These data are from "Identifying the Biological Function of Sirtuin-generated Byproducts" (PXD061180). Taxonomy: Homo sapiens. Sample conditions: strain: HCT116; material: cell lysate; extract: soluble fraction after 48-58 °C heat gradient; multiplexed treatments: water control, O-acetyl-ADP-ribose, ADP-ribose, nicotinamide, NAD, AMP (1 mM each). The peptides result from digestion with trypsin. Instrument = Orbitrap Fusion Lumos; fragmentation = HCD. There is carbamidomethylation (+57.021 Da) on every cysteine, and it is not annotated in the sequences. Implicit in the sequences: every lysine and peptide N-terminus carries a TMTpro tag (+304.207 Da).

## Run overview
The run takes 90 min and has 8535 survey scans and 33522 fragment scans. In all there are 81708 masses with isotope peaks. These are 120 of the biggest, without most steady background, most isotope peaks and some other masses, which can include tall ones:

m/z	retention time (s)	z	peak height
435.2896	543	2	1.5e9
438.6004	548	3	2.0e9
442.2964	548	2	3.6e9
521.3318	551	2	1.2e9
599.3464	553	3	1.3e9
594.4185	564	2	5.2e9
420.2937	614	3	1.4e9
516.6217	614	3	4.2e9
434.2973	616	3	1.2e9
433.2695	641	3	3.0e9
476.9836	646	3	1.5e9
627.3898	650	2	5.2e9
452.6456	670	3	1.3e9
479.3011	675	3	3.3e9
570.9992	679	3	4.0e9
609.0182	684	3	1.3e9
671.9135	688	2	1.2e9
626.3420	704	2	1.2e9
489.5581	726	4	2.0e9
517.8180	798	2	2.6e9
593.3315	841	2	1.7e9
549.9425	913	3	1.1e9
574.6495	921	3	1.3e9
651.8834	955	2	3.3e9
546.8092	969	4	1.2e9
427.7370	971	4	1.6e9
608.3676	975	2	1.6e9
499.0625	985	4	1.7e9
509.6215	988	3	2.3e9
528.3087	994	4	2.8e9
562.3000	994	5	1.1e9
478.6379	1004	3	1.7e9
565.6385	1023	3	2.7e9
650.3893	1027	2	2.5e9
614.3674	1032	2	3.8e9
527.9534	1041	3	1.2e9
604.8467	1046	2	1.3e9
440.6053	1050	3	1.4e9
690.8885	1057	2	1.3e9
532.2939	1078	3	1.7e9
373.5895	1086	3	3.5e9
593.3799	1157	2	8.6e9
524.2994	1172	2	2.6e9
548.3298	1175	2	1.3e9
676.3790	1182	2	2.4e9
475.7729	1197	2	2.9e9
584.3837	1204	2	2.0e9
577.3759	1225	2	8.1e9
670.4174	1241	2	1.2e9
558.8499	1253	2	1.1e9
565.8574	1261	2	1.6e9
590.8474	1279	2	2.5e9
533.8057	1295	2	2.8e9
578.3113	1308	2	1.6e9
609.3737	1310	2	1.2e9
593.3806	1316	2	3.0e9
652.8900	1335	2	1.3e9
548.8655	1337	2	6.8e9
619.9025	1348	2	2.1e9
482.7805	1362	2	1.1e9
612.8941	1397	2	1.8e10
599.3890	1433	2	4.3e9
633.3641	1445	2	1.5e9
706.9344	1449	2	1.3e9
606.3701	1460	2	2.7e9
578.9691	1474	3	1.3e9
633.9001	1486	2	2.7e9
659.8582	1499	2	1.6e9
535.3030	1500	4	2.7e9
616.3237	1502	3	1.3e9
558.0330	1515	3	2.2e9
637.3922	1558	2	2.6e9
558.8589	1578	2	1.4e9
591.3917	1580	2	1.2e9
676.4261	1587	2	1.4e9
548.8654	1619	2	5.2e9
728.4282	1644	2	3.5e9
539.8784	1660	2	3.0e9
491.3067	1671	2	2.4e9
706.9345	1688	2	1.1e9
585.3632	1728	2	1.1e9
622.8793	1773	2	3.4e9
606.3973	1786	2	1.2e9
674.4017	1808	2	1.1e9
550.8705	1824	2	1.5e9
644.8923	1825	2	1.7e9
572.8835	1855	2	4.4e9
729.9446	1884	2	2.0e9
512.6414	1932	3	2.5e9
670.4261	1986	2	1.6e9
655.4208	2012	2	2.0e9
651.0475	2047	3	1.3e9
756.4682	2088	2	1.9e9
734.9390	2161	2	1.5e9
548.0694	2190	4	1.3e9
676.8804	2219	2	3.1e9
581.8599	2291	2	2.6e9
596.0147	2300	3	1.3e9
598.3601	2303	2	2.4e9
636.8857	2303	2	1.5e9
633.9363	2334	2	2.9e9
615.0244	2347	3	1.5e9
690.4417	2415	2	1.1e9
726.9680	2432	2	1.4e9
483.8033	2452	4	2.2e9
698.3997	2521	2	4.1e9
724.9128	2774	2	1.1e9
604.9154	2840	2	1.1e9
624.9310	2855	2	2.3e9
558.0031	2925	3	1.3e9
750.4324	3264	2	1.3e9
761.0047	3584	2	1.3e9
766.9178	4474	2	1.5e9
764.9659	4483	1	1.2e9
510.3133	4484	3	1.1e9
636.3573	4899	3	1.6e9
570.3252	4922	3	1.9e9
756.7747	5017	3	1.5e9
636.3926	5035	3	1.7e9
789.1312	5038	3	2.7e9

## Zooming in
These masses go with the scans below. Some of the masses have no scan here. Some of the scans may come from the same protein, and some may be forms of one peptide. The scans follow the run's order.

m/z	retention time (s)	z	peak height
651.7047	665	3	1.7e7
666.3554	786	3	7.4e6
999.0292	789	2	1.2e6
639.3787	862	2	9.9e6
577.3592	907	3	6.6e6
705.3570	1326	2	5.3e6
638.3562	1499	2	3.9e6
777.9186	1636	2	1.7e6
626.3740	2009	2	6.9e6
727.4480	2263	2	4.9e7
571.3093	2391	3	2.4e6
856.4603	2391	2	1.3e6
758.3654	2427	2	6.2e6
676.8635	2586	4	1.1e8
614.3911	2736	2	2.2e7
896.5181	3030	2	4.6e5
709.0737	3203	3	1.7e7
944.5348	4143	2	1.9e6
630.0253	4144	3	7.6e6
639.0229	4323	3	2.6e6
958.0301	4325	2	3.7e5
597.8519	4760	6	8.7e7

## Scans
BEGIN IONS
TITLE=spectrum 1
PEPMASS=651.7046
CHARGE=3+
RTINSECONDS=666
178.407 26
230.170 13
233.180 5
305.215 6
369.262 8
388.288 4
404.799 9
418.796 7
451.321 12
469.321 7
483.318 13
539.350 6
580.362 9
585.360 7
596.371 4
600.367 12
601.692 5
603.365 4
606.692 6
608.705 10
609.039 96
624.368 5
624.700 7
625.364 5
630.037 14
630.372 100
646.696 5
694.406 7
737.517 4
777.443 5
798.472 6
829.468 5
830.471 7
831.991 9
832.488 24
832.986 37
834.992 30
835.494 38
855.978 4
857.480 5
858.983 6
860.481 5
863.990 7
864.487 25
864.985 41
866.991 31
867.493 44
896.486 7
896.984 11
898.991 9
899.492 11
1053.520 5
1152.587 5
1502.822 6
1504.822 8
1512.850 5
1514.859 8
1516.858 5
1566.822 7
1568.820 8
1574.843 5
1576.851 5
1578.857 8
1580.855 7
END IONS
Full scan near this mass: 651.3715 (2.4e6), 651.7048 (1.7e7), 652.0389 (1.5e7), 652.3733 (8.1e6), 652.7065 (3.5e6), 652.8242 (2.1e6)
Ions assigned: 451.321 = y1, 580.362 = y2, 694.406 = y3, 737.517 = b1, 369.262 = b1 2+, 418.796 = b2 2+, 483.318 = b3 2+, 777.443 = y4-CH4SO, 1053.520 = y6-CH4SO, 1152.587 = y7-CH4SO, 630.372 = prec-CH4SO 3+, 305.215 = whole tag
Sequence: KVEM(ox)M(ox)NEK
Confidence in the match: 90%
Source protein: Cytoplasmic 60S subunit biogenesis factor ZNF622 (ZNF622, Q969S3)

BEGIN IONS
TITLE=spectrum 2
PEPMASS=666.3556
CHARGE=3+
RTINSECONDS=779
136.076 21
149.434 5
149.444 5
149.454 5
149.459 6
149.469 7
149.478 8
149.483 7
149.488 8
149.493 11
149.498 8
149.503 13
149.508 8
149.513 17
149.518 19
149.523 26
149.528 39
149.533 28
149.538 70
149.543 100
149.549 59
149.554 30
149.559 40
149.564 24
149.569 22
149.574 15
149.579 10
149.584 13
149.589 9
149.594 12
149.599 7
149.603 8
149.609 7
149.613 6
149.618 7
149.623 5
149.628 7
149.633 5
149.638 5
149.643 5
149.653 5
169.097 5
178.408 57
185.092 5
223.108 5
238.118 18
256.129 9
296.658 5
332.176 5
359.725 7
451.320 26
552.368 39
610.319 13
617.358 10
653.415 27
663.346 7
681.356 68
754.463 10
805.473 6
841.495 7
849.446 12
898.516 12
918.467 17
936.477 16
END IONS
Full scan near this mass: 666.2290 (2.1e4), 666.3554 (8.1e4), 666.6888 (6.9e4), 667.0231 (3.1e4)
Ions assigned: 451.320 = y1, 552.368 = y2, 653.415 = y3, 754.463 = y4, 841.495 = y5, 898.516 = y6, 610.319 = b3, 681.356 = b4, 849.446 = b6, 936.477 = b7, 617.358 = b4-CH4SO, 663.346 = b4-H2O, 918.467 = b7-H2O, 238.118 = int. SAP-H2O, 256.129 = int. SAP, 136.076 = Y immonium
Sequence: M(ox)ASAPASYGSTTTK
Confidence in the match: 99%
Source protein: Sec1 family domain-containing protein 1 (SCFD1, Q8WVM8)

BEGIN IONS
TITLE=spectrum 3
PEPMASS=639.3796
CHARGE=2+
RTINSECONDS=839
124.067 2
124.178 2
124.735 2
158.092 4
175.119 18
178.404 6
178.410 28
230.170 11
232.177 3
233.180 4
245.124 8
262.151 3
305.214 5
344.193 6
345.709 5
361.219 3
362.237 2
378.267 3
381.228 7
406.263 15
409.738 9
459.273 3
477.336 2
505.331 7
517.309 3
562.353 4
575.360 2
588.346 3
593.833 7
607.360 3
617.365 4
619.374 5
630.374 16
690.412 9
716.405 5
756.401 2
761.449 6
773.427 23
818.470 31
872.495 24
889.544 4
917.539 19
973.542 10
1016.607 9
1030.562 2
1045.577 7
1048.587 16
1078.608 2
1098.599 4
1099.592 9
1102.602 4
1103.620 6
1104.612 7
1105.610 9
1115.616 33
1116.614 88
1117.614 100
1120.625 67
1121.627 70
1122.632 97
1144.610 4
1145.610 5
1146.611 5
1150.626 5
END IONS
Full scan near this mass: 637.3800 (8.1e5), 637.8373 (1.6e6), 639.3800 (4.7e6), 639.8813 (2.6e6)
Ions assigned: 175.119 = y1, 262.151 = y2, 361.219 = y3, 517.309 = y5, 588.346 = y6, 716.405 = y8, 773.427 = y9, 872.495 = y10, 406.263 = b1, 505.331 = b2, 562.353 = b3, 619.374 = b4, 690.412 = b5, 761.449 = b6, 818.470 = b7, 917.539 = b8, 1016.607 = b9, 158.092 = y1-NH3, 245.124 = y2-NH3, 344.193 = y3-NH3, 756.401 = y9-NH3, 378.267 = a1, 477.336 = a2, 889.544 = a8, 630.374 = prec-H2O 2+, 305.214 = whole tag
Sequence: TVGGAAGVVSR
Confidence in the match: 99%
Source protein: Intermembrane lipid transfer protein VPS13C (VPS13C, Q709C8)

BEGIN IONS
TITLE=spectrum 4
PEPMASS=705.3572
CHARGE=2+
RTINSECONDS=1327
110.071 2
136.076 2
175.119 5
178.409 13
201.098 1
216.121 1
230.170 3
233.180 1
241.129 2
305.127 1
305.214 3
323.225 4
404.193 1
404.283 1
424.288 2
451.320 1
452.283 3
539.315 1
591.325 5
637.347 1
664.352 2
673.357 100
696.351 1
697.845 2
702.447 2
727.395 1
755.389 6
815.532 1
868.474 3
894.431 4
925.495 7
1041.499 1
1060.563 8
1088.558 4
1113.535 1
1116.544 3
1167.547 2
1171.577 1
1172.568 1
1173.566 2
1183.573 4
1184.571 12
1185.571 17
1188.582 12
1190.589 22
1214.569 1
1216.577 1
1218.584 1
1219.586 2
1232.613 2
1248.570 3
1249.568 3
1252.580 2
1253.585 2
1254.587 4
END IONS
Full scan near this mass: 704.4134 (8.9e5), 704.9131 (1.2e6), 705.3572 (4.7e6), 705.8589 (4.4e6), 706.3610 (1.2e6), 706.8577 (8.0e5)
Ions assigned: 175.119 = y1, 452.283 = b1, 539.315 = b2, 755.389 = b4, 868.474 = b5, 925.495 = b6, 1088.558 = b7, 305.127 = y2-NH3, 591.325 = y5-CH4SO, 894.431 = y8-CH4SO, 424.288 = a1, 727.395 = a4, 1060.563 = a7, 673.357 = prec-CH4SO 2+, 696.351 = prec-H2O 2+, 136.076 = Y immonium, 305.214 = whole tag
Sequence: FSSELGYM(ox)R
Confidence in the match: 90%
Source protein: Importin-7 (IPO7, O95373)

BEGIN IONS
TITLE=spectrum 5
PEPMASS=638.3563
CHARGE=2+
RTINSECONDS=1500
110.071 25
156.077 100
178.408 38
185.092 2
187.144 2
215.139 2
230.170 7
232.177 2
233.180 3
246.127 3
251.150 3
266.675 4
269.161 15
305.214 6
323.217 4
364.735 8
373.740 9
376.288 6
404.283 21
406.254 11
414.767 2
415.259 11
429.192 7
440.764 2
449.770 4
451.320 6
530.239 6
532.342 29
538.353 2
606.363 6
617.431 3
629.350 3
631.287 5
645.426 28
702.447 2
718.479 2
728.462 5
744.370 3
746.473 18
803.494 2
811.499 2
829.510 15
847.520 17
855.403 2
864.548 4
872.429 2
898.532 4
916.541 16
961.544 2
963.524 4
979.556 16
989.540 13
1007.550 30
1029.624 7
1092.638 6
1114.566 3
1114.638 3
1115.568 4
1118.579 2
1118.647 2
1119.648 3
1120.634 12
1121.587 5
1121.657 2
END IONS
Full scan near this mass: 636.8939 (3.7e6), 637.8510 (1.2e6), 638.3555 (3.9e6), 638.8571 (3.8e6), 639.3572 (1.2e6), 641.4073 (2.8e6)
Ions assigned: 156.077 = y1, 269.161 = y2, 429.192 = y3, 530.239 = y4, 631.287 = y5, 744.370 = y6, 872.429 = y7, 404.283 = b1, 532.342 = b2, 645.426 = b3, 746.473 = b4, 847.520 = b5, 1007.550 = b6, 1120.634 = b7, 251.150 = y2-H2O, 855.403 = y7-NH3, 728.462 = b4-H2O, 829.510 = b5-H2O, 989.540 = b6-H2O, 376.288 = a1, 617.431 = a3, 718.479 = a4, 979.556 = a6, 1092.638 = a7, 629.350 = prec-H2O 2+, 187.144 = int. LT-CO, 215.139 = int. LT, 110.071 = H immonium, 305.214 = whole tag
Sequence: VQLTTCIH
Confidence in the match: 99%
Source protein: Importin-7 (IPO7, O95373)

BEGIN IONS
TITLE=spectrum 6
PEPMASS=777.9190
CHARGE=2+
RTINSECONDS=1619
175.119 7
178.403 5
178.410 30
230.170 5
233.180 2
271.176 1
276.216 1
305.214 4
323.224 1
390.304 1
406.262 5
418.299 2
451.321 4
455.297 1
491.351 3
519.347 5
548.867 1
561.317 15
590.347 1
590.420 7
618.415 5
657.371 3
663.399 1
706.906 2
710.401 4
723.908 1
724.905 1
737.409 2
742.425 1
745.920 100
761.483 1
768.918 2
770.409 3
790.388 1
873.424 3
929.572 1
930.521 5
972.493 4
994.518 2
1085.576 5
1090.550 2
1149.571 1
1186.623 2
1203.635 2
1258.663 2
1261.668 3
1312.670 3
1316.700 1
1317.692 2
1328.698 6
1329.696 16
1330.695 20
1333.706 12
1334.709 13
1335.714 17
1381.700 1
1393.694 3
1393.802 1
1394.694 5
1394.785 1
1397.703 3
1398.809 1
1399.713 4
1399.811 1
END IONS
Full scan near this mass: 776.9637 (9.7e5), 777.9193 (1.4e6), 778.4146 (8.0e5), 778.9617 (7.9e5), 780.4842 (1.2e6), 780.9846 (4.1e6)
Ions assigned: 175.119 = y1, 561.317 = y4, 790.388 = y6, 1149.571 = y9, 406.262 = b1, 519.347 = b2, 618.415 = b3, 994.518 = b6, 271.176 = y2-NH3, 873.424 = y7-CH4SO, 972.493 = y8-CH4SO, 1085.576 = y9-CH4SO, 930.521 = b6-CH4SO, 1090.550 = b7-CH4SO, 1203.635 = b8-CH4SO, 491.351 = a2, 590.420 = a3, 745.920 = prec-CH4SO 2+, 768.918 = prec-H2O 2+, 305.214 = whole tag
Sequence: TIVM(ox)NDCIIR
Confidence in the match: 90%
Source protein: Dynactin subunit 5 (DCTN5, Q9BTE1)

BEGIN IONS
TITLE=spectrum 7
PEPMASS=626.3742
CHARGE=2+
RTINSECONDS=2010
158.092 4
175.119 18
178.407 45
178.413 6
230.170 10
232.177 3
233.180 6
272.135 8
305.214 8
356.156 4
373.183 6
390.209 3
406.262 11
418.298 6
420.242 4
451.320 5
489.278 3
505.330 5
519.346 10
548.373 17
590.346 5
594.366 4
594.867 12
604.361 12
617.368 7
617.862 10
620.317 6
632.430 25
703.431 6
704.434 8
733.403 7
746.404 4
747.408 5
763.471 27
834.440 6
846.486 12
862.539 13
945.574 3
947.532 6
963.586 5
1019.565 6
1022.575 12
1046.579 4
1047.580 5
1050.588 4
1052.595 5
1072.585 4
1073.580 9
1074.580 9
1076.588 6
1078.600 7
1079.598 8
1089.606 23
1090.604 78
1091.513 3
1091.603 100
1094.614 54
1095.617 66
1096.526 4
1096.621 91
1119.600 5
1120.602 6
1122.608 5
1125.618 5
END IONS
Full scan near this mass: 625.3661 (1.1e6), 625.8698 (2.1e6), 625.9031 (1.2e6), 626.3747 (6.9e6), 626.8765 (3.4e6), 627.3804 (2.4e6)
Ions assigned: 175.119 = y1, 390.209 = y3, 489.278 = y4, 620.317 = y5, 733.403 = y6, 846.486 = y7, 406.262 = b1, 519.346 = b2, 632.430 = b3, 763.471 = b4, 862.539 = b5, 963.586 = b6, 158.092 = y1-NH3, 272.135 = y2-NH3, 373.183 = y3-NH3, 945.574 = b6-H2O, 617.368 = prec-H2O 2+, 617.862 = prec-NH3 2+, 305.214 = whole tag
Sequence: TILMVTNR
Confidence in the match: 99%
Source protein: Intermembrane lipid transfer protein VPS13C (VPS13C, Q709C8)

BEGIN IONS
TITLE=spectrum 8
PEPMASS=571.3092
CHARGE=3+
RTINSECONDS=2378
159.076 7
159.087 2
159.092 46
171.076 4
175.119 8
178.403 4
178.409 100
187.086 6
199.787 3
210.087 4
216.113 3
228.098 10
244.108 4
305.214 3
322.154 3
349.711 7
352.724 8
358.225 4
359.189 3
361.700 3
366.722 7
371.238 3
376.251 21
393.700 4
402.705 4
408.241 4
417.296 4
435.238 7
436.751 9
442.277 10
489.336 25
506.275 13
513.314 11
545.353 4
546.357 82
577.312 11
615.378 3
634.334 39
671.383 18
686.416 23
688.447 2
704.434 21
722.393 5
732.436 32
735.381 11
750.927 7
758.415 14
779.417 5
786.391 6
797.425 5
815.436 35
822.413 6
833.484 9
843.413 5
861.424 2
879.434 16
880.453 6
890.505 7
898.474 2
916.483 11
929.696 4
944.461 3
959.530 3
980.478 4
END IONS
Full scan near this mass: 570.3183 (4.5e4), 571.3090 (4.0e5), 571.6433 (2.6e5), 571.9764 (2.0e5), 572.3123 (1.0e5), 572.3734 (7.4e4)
Ions assigned: 175.119 = y1, 322.154 = y2, 435.238 = y3, 506.275 = y4, 577.312 = y5, 634.334 = y6, 735.381 = y7, 822.413 = y8, 879.434 = y9, 980.478 = y10, 376.251 = b1, 489.336 = b2, 546.357 = b3, 732.436 = b4, 833.484 = b5, 890.505 = b6, 371.238 = y3-CH4SO, 442.277 = y4-CH4SO, 513.314 = y5-CH4SO, 671.383 = y7-CH4SO, 359.189 = y7-H2O 2+, 758.415 = y8-CH4SO, 402.705 = y8-H2O 2+, 815.436 = y9-CH4SO, 861.424 = y9-H2O, 916.483 = y10-CH4SO, 959.530 = b7-H2O, 159.076 = int. TG, 216.113 = int. GW-CO, 244.108 = int. GW, 159.092 = W immonium, 305.214 = whole tag
Sequence: ALGWTGSTGAALM(ox)R
Confidence in the match: 99%
Source protein: Cytoplasmic 60S subunit biogenesis factor ZNF622 (ZNF622, Q969S3)

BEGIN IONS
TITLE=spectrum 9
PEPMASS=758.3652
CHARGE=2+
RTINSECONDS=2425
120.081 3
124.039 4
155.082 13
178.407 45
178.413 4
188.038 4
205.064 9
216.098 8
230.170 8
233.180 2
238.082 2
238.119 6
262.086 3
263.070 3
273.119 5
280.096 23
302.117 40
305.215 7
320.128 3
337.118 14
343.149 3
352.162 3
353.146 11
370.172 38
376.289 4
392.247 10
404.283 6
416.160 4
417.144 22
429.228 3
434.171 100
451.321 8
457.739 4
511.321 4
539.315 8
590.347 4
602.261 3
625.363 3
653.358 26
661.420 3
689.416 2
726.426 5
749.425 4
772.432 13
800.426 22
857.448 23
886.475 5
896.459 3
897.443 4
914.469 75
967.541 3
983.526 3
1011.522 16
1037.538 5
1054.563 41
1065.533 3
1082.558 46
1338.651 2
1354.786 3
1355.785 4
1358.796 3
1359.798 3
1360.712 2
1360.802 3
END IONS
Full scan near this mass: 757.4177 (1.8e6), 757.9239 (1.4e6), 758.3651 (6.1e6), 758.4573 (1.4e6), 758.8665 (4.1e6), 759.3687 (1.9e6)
Ions assigned: 280.096 = y2, 337.118 = y3, 434.171 = y4, 602.261 = y6, 392.247 = b1, 539.315 = b2, 653.358 = b3, 800.426 = b4, 857.448 = b5, 914.469 = b6, 1011.522 = b7, 1082.558 = b8, 216.098 = y2-CH4SO, 262.086 = y2-H2O, 263.070 = y2-NH3, 273.119 = y3-CH4SO, 370.172 = y4-CH4SO, 416.160 = y4-H2O, 417.144 = y4-NH3, 896.459 = b6-H2O, 897.443 = b6-NH3, 1065.533 = b8-NH3, 511.321 = a2, 625.363 = a3, 772.432 = a4, 886.475 = a6, 983.526 = a7, 1054.563 = a8, 155.082 = int. GP, 205.064 = int. GM(ox), 302.117 = int. PGM(ox), 120.081 = F immonium, 305.215 = whole tag
Sequence: SFNFGGPAPGM(ox)N
Confidence in the match: 99%
Source protein: Importin-7 (IPO7, O95373)

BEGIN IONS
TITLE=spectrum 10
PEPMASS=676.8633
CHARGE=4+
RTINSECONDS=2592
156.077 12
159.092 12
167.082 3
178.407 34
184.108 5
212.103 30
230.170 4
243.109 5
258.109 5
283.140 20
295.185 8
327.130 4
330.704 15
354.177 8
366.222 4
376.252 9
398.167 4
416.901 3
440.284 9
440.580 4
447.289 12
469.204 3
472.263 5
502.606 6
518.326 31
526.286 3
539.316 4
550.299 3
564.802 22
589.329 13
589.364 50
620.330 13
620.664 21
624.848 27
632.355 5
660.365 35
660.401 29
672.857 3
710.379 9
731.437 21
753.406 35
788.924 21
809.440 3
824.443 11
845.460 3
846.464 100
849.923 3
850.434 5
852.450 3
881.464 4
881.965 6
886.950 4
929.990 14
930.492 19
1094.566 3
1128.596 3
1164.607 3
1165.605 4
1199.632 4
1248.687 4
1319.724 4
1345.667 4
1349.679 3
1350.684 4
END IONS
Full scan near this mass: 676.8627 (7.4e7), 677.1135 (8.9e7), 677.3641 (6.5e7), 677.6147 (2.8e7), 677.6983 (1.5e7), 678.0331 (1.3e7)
Ions assigned: no assignments
Sequence: none found

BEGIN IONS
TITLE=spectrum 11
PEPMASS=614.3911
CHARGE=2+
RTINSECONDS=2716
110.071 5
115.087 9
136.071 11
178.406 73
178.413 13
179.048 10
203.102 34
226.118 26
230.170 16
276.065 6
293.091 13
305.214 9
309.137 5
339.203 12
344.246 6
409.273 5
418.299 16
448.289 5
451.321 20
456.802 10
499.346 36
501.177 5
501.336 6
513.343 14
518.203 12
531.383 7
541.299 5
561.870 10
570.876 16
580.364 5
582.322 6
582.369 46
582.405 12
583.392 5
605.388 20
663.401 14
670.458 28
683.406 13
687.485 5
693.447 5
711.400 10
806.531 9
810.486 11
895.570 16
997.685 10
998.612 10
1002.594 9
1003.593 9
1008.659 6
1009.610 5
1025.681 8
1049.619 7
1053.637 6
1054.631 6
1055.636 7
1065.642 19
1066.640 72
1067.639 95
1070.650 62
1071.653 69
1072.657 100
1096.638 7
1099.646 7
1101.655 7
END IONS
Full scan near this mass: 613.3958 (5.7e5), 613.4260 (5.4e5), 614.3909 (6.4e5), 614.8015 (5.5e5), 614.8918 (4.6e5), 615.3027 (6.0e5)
Ions assigned: 203.102 = y2, 541.299 = y5, 810.486 = y7, 418.299 = b1, 531.383 = b2, 687.485 = b3, 456.802 = b5 2+, 1025.681 = b6, 513.343 = b6 2+, 561.870 = b7 2+, 670.458 = b3-NH3, 895.570 = b5-NH3, 448.289 = b5-NH3 2+, 1008.659 = b6-NH3, 997.685 = a6, 605.388 = prec-H2O 2+, 305.214 = whole tag
Sequence: LLRPQLPS
Confidence in the match: 98%
Source protein: Intermembrane lipid transfer protein VPS13C (VPS13C, Q709C8)

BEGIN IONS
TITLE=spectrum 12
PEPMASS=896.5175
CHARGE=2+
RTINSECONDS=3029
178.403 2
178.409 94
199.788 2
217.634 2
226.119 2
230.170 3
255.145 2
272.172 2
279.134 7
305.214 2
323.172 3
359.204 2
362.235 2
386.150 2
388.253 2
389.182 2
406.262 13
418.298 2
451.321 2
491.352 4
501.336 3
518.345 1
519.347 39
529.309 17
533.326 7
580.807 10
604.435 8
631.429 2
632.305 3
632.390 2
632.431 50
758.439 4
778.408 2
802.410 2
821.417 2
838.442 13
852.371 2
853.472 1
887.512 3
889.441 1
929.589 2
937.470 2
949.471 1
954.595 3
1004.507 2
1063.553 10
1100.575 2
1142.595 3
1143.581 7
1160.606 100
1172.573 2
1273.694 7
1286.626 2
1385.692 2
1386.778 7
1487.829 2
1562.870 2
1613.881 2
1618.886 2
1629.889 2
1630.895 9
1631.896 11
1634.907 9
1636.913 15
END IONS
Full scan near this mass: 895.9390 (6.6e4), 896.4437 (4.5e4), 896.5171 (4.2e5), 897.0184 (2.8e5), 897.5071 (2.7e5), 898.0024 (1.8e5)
Ions assigned: 272.172 = y2, 359.204 = y3, 529.309 = y5, 838.442 = y8, 1063.553 = y10, 1160.606 = y11, 580.807 = y11 2+, 1273.694 = y12, 1386.778 = y13, 406.262 = b1, 519.347 = b2, 632.431 = b3, 954.595 = b6, 255.145 = y2-NH3, 821.417 = y8-NH3, 949.471 = y9-NH3, 1142.595 = y11-H2O, 1143.581 = y11-NH3, 501.336 = b2-H2O, 491.352 = a2, 604.435 = a3, 887.512 = prec-H2O 2+, 226.119 = int. PQ, 323.172 = int. PPQ, 632.305 = int. PPQPPD, 305.214 = whole tag
Sequence: TLIPPQPPDVASPR
Confidence in the match: 99%
Source protein: Isoform 2 of Histone deacetylase complex subunit SAP130 (SAP130, Q9H0E3-2)

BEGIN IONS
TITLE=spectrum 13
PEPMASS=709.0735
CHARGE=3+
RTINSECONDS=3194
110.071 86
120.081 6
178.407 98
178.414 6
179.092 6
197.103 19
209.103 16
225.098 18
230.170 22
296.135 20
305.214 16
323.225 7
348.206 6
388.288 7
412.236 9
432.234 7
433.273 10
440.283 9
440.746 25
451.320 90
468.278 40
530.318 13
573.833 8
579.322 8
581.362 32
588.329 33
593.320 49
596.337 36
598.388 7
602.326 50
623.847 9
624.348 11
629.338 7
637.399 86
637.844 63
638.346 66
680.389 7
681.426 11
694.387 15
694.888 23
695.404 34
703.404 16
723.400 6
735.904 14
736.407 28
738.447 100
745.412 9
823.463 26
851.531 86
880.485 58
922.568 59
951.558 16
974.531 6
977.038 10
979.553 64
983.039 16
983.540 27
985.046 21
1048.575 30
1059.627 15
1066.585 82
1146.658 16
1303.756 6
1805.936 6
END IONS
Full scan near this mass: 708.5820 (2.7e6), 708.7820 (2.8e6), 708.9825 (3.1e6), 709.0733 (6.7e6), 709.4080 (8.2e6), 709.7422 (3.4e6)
Ions assigned: 451.320 = y1, 637.399 = y2, 738.447 = y3, 851.531 = y4, 922.568 = y5, 1059.627 = y6, 530.318 = y6 2+, 1146.658 = y7, 573.833 = y7 2+, 468.278 = b1, 581.362 = b2, 695.404 = b3, 823.463 = b4, 880.485 = b5, 979.553 = b6, 1066.585 = b7, 602.326 = b8 2+, 637.844 = b9 2+, 694.387 = b10 2+, 1048.575 = b7-H2O, 593.320 = b8-H2O 2+, 629.338 = b9-NH3 2+, 735.904 = b11-H2O 2+, 440.283 = a1, 951.558 = a6, 703.404 = prec-NH3 3+, 197.103 = int. SH-CO, 209.103 = int. HA, 225.098 = int. SH, 296.135 = int. SHA, 110.071 = H immonium, 305.214 = whole tag, 638.346 = b9 2+ 13C, 694.888 = b10 2+ 13C
Sequence: YINQGVSHALTWK
Confidence in the match: 99%
Source protein: Importin-7 (IPO7, O95373)

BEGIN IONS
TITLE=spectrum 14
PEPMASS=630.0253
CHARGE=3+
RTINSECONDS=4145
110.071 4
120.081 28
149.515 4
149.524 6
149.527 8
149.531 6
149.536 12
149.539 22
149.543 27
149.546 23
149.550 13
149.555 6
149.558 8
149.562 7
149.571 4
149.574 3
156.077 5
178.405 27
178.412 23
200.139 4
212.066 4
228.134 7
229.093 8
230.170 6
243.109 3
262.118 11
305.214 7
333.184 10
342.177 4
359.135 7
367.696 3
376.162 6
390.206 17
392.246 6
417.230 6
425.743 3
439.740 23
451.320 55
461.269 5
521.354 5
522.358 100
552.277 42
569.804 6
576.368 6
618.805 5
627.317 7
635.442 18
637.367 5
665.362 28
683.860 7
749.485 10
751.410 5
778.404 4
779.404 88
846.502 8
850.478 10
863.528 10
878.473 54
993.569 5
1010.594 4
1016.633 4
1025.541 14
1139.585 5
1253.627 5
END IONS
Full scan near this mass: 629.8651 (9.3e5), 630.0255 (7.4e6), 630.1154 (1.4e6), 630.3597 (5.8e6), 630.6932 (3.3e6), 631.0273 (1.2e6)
Ions assigned: 451.320 = y1, 522.358 = y2, 635.442 = y3, 749.485 = y4, 863.528 = y5, 1010.594 = y6, 392.246 = b1, 552.277 = b2, 665.362 = b3, 779.404 = b4, 878.473 = b5, 1025.541 = b6, 1139.585 = b7, 1253.627 = b8, 846.502 = y5-NH3, 993.569 = y6-NH3, 637.367 = a3, 751.410 = a4, 850.478 = a5, 200.139 = int. LN-CO, 228.134 = int. LN, 229.093 = int. NN, 262.118 = int. FN, 342.177 = int. NNL, 376.162 = int. FNN, 120.081 = F immonium, 305.214 = whole tag
Sequence: SCLNVFNNLAK
Confidence in the match: 99%
Source protein: Intermembrane lipid transfer protein VPS13C (VPS13C, Q709C8)

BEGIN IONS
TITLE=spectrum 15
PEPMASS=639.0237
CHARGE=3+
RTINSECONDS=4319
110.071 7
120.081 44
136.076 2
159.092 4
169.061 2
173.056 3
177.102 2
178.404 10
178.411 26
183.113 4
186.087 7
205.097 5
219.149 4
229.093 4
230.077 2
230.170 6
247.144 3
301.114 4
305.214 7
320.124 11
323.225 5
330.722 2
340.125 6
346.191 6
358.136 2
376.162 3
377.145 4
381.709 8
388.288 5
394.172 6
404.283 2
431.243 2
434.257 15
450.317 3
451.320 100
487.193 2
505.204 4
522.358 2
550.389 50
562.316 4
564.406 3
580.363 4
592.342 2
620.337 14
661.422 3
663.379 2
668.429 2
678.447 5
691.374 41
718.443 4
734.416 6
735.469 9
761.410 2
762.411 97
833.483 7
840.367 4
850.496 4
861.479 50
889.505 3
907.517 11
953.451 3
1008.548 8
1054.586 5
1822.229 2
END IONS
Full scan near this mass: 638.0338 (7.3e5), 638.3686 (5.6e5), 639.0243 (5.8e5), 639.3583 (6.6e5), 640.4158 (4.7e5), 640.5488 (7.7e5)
Ions assigned: 451.320 = y1, 550.389 = y2, 678.447 = y3, 735.469 = y4, 850.496 = y5, 907.517 = y6, 1054.586 = y7, 434.257 = b1, 620.337 = b2, 691.374 = b3, 762.411 = b4, 861.479 = b5, 1008.548 = b6, 661.422 = y3-NH3, 718.443 = y4-NH3, 889.505 = y6-H2O, 592.342 = a2, 663.379 = a3, 734.416 = a4, 833.483 = a5, 173.056 = int. GD, 177.102 = int. FG-CO, 186.087 = int. GQ, 205.097 = int. FG, 219.149 = int. VF-CO, 230.077 = int. GDG, 247.144 = int. VF, 301.114 = int. DGQ, 320.124 = int. FGD, 358.136 = int. GDGQ, 377.145 = int. FGDG, 120.081 = F immonium, 159.092 = W immonium, 305.214 = whole tag
Sequence: EWAAVFGDGQVK
Confidence in the match: 99%
Source protein: Islet cell autoantigen 1 (ICA1, Q05084)

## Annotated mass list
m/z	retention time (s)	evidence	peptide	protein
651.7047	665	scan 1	KVEM(ox)M(ox)NEK	ZNF622
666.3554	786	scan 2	M(ox)ASAPASYGSTTTK	SCFD1
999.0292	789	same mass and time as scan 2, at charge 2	M(ox)ASAPASYGSTTTK	SCFD1
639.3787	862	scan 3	TVGGAAGVVSR	VPS13C
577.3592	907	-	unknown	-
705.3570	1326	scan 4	FSSELGYM(ox)R	IPO7
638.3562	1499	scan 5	VQLTTCIH	IPO7
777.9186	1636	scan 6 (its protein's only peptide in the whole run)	TIVM(ox)NDCIIR	DCTN5 (rests on one peptide)
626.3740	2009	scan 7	TILMVTNR	VPS13C
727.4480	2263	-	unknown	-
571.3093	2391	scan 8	ALGWTGSTGAALM(ox)R	ZNF622
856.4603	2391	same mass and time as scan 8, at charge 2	ALGWTGSTGAALM(ox)R	ZNF622
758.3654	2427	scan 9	SFNFGGPAPGM(ox)N	IPO7
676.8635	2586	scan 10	unknown	-
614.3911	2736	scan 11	LLRPQLPS	VPS13C
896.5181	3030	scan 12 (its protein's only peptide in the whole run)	TLIPPQPPDVASPR	SAP130 (rests on one peptide)
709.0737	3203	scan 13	YINQGVSHALTWK	IPO7
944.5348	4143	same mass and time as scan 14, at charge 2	SCLNVFNNLAK	VPS13C
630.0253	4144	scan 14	SCLNVFNNLAK	VPS13C
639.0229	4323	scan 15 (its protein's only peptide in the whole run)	EWAAVFGDGQVK	ICA1 (rests on one peptide)
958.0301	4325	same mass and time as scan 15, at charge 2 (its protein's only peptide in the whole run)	EWAAVFGDGQVK	ICA1 (rests on one peptide)
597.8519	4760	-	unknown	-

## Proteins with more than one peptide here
- Scans 1 and 8: 2 peptides of Cytoplasmic 60S subunit biogenesis factor ZNF622 (ZNF622, Q969S3). These scans cover residues 105-112 and 428-441 of its 477 residues.
- Scans 3, 7, 11 and 14: 4 peptides of Intermembrane lipid transfer protein VPS13C (VPS13C, Q709C8). These scans cover residues 2394-2404, 3470-3480, 3644-3651 and 3746-3753 of its 3753 residues.
- Scans 4, 5, 9 and 13: 4 peptides of Importin-7 (IPO7, O95373). These scans cover residues 108-115, 328-340, 465-473 and 1027-1038 of its 1038 residues.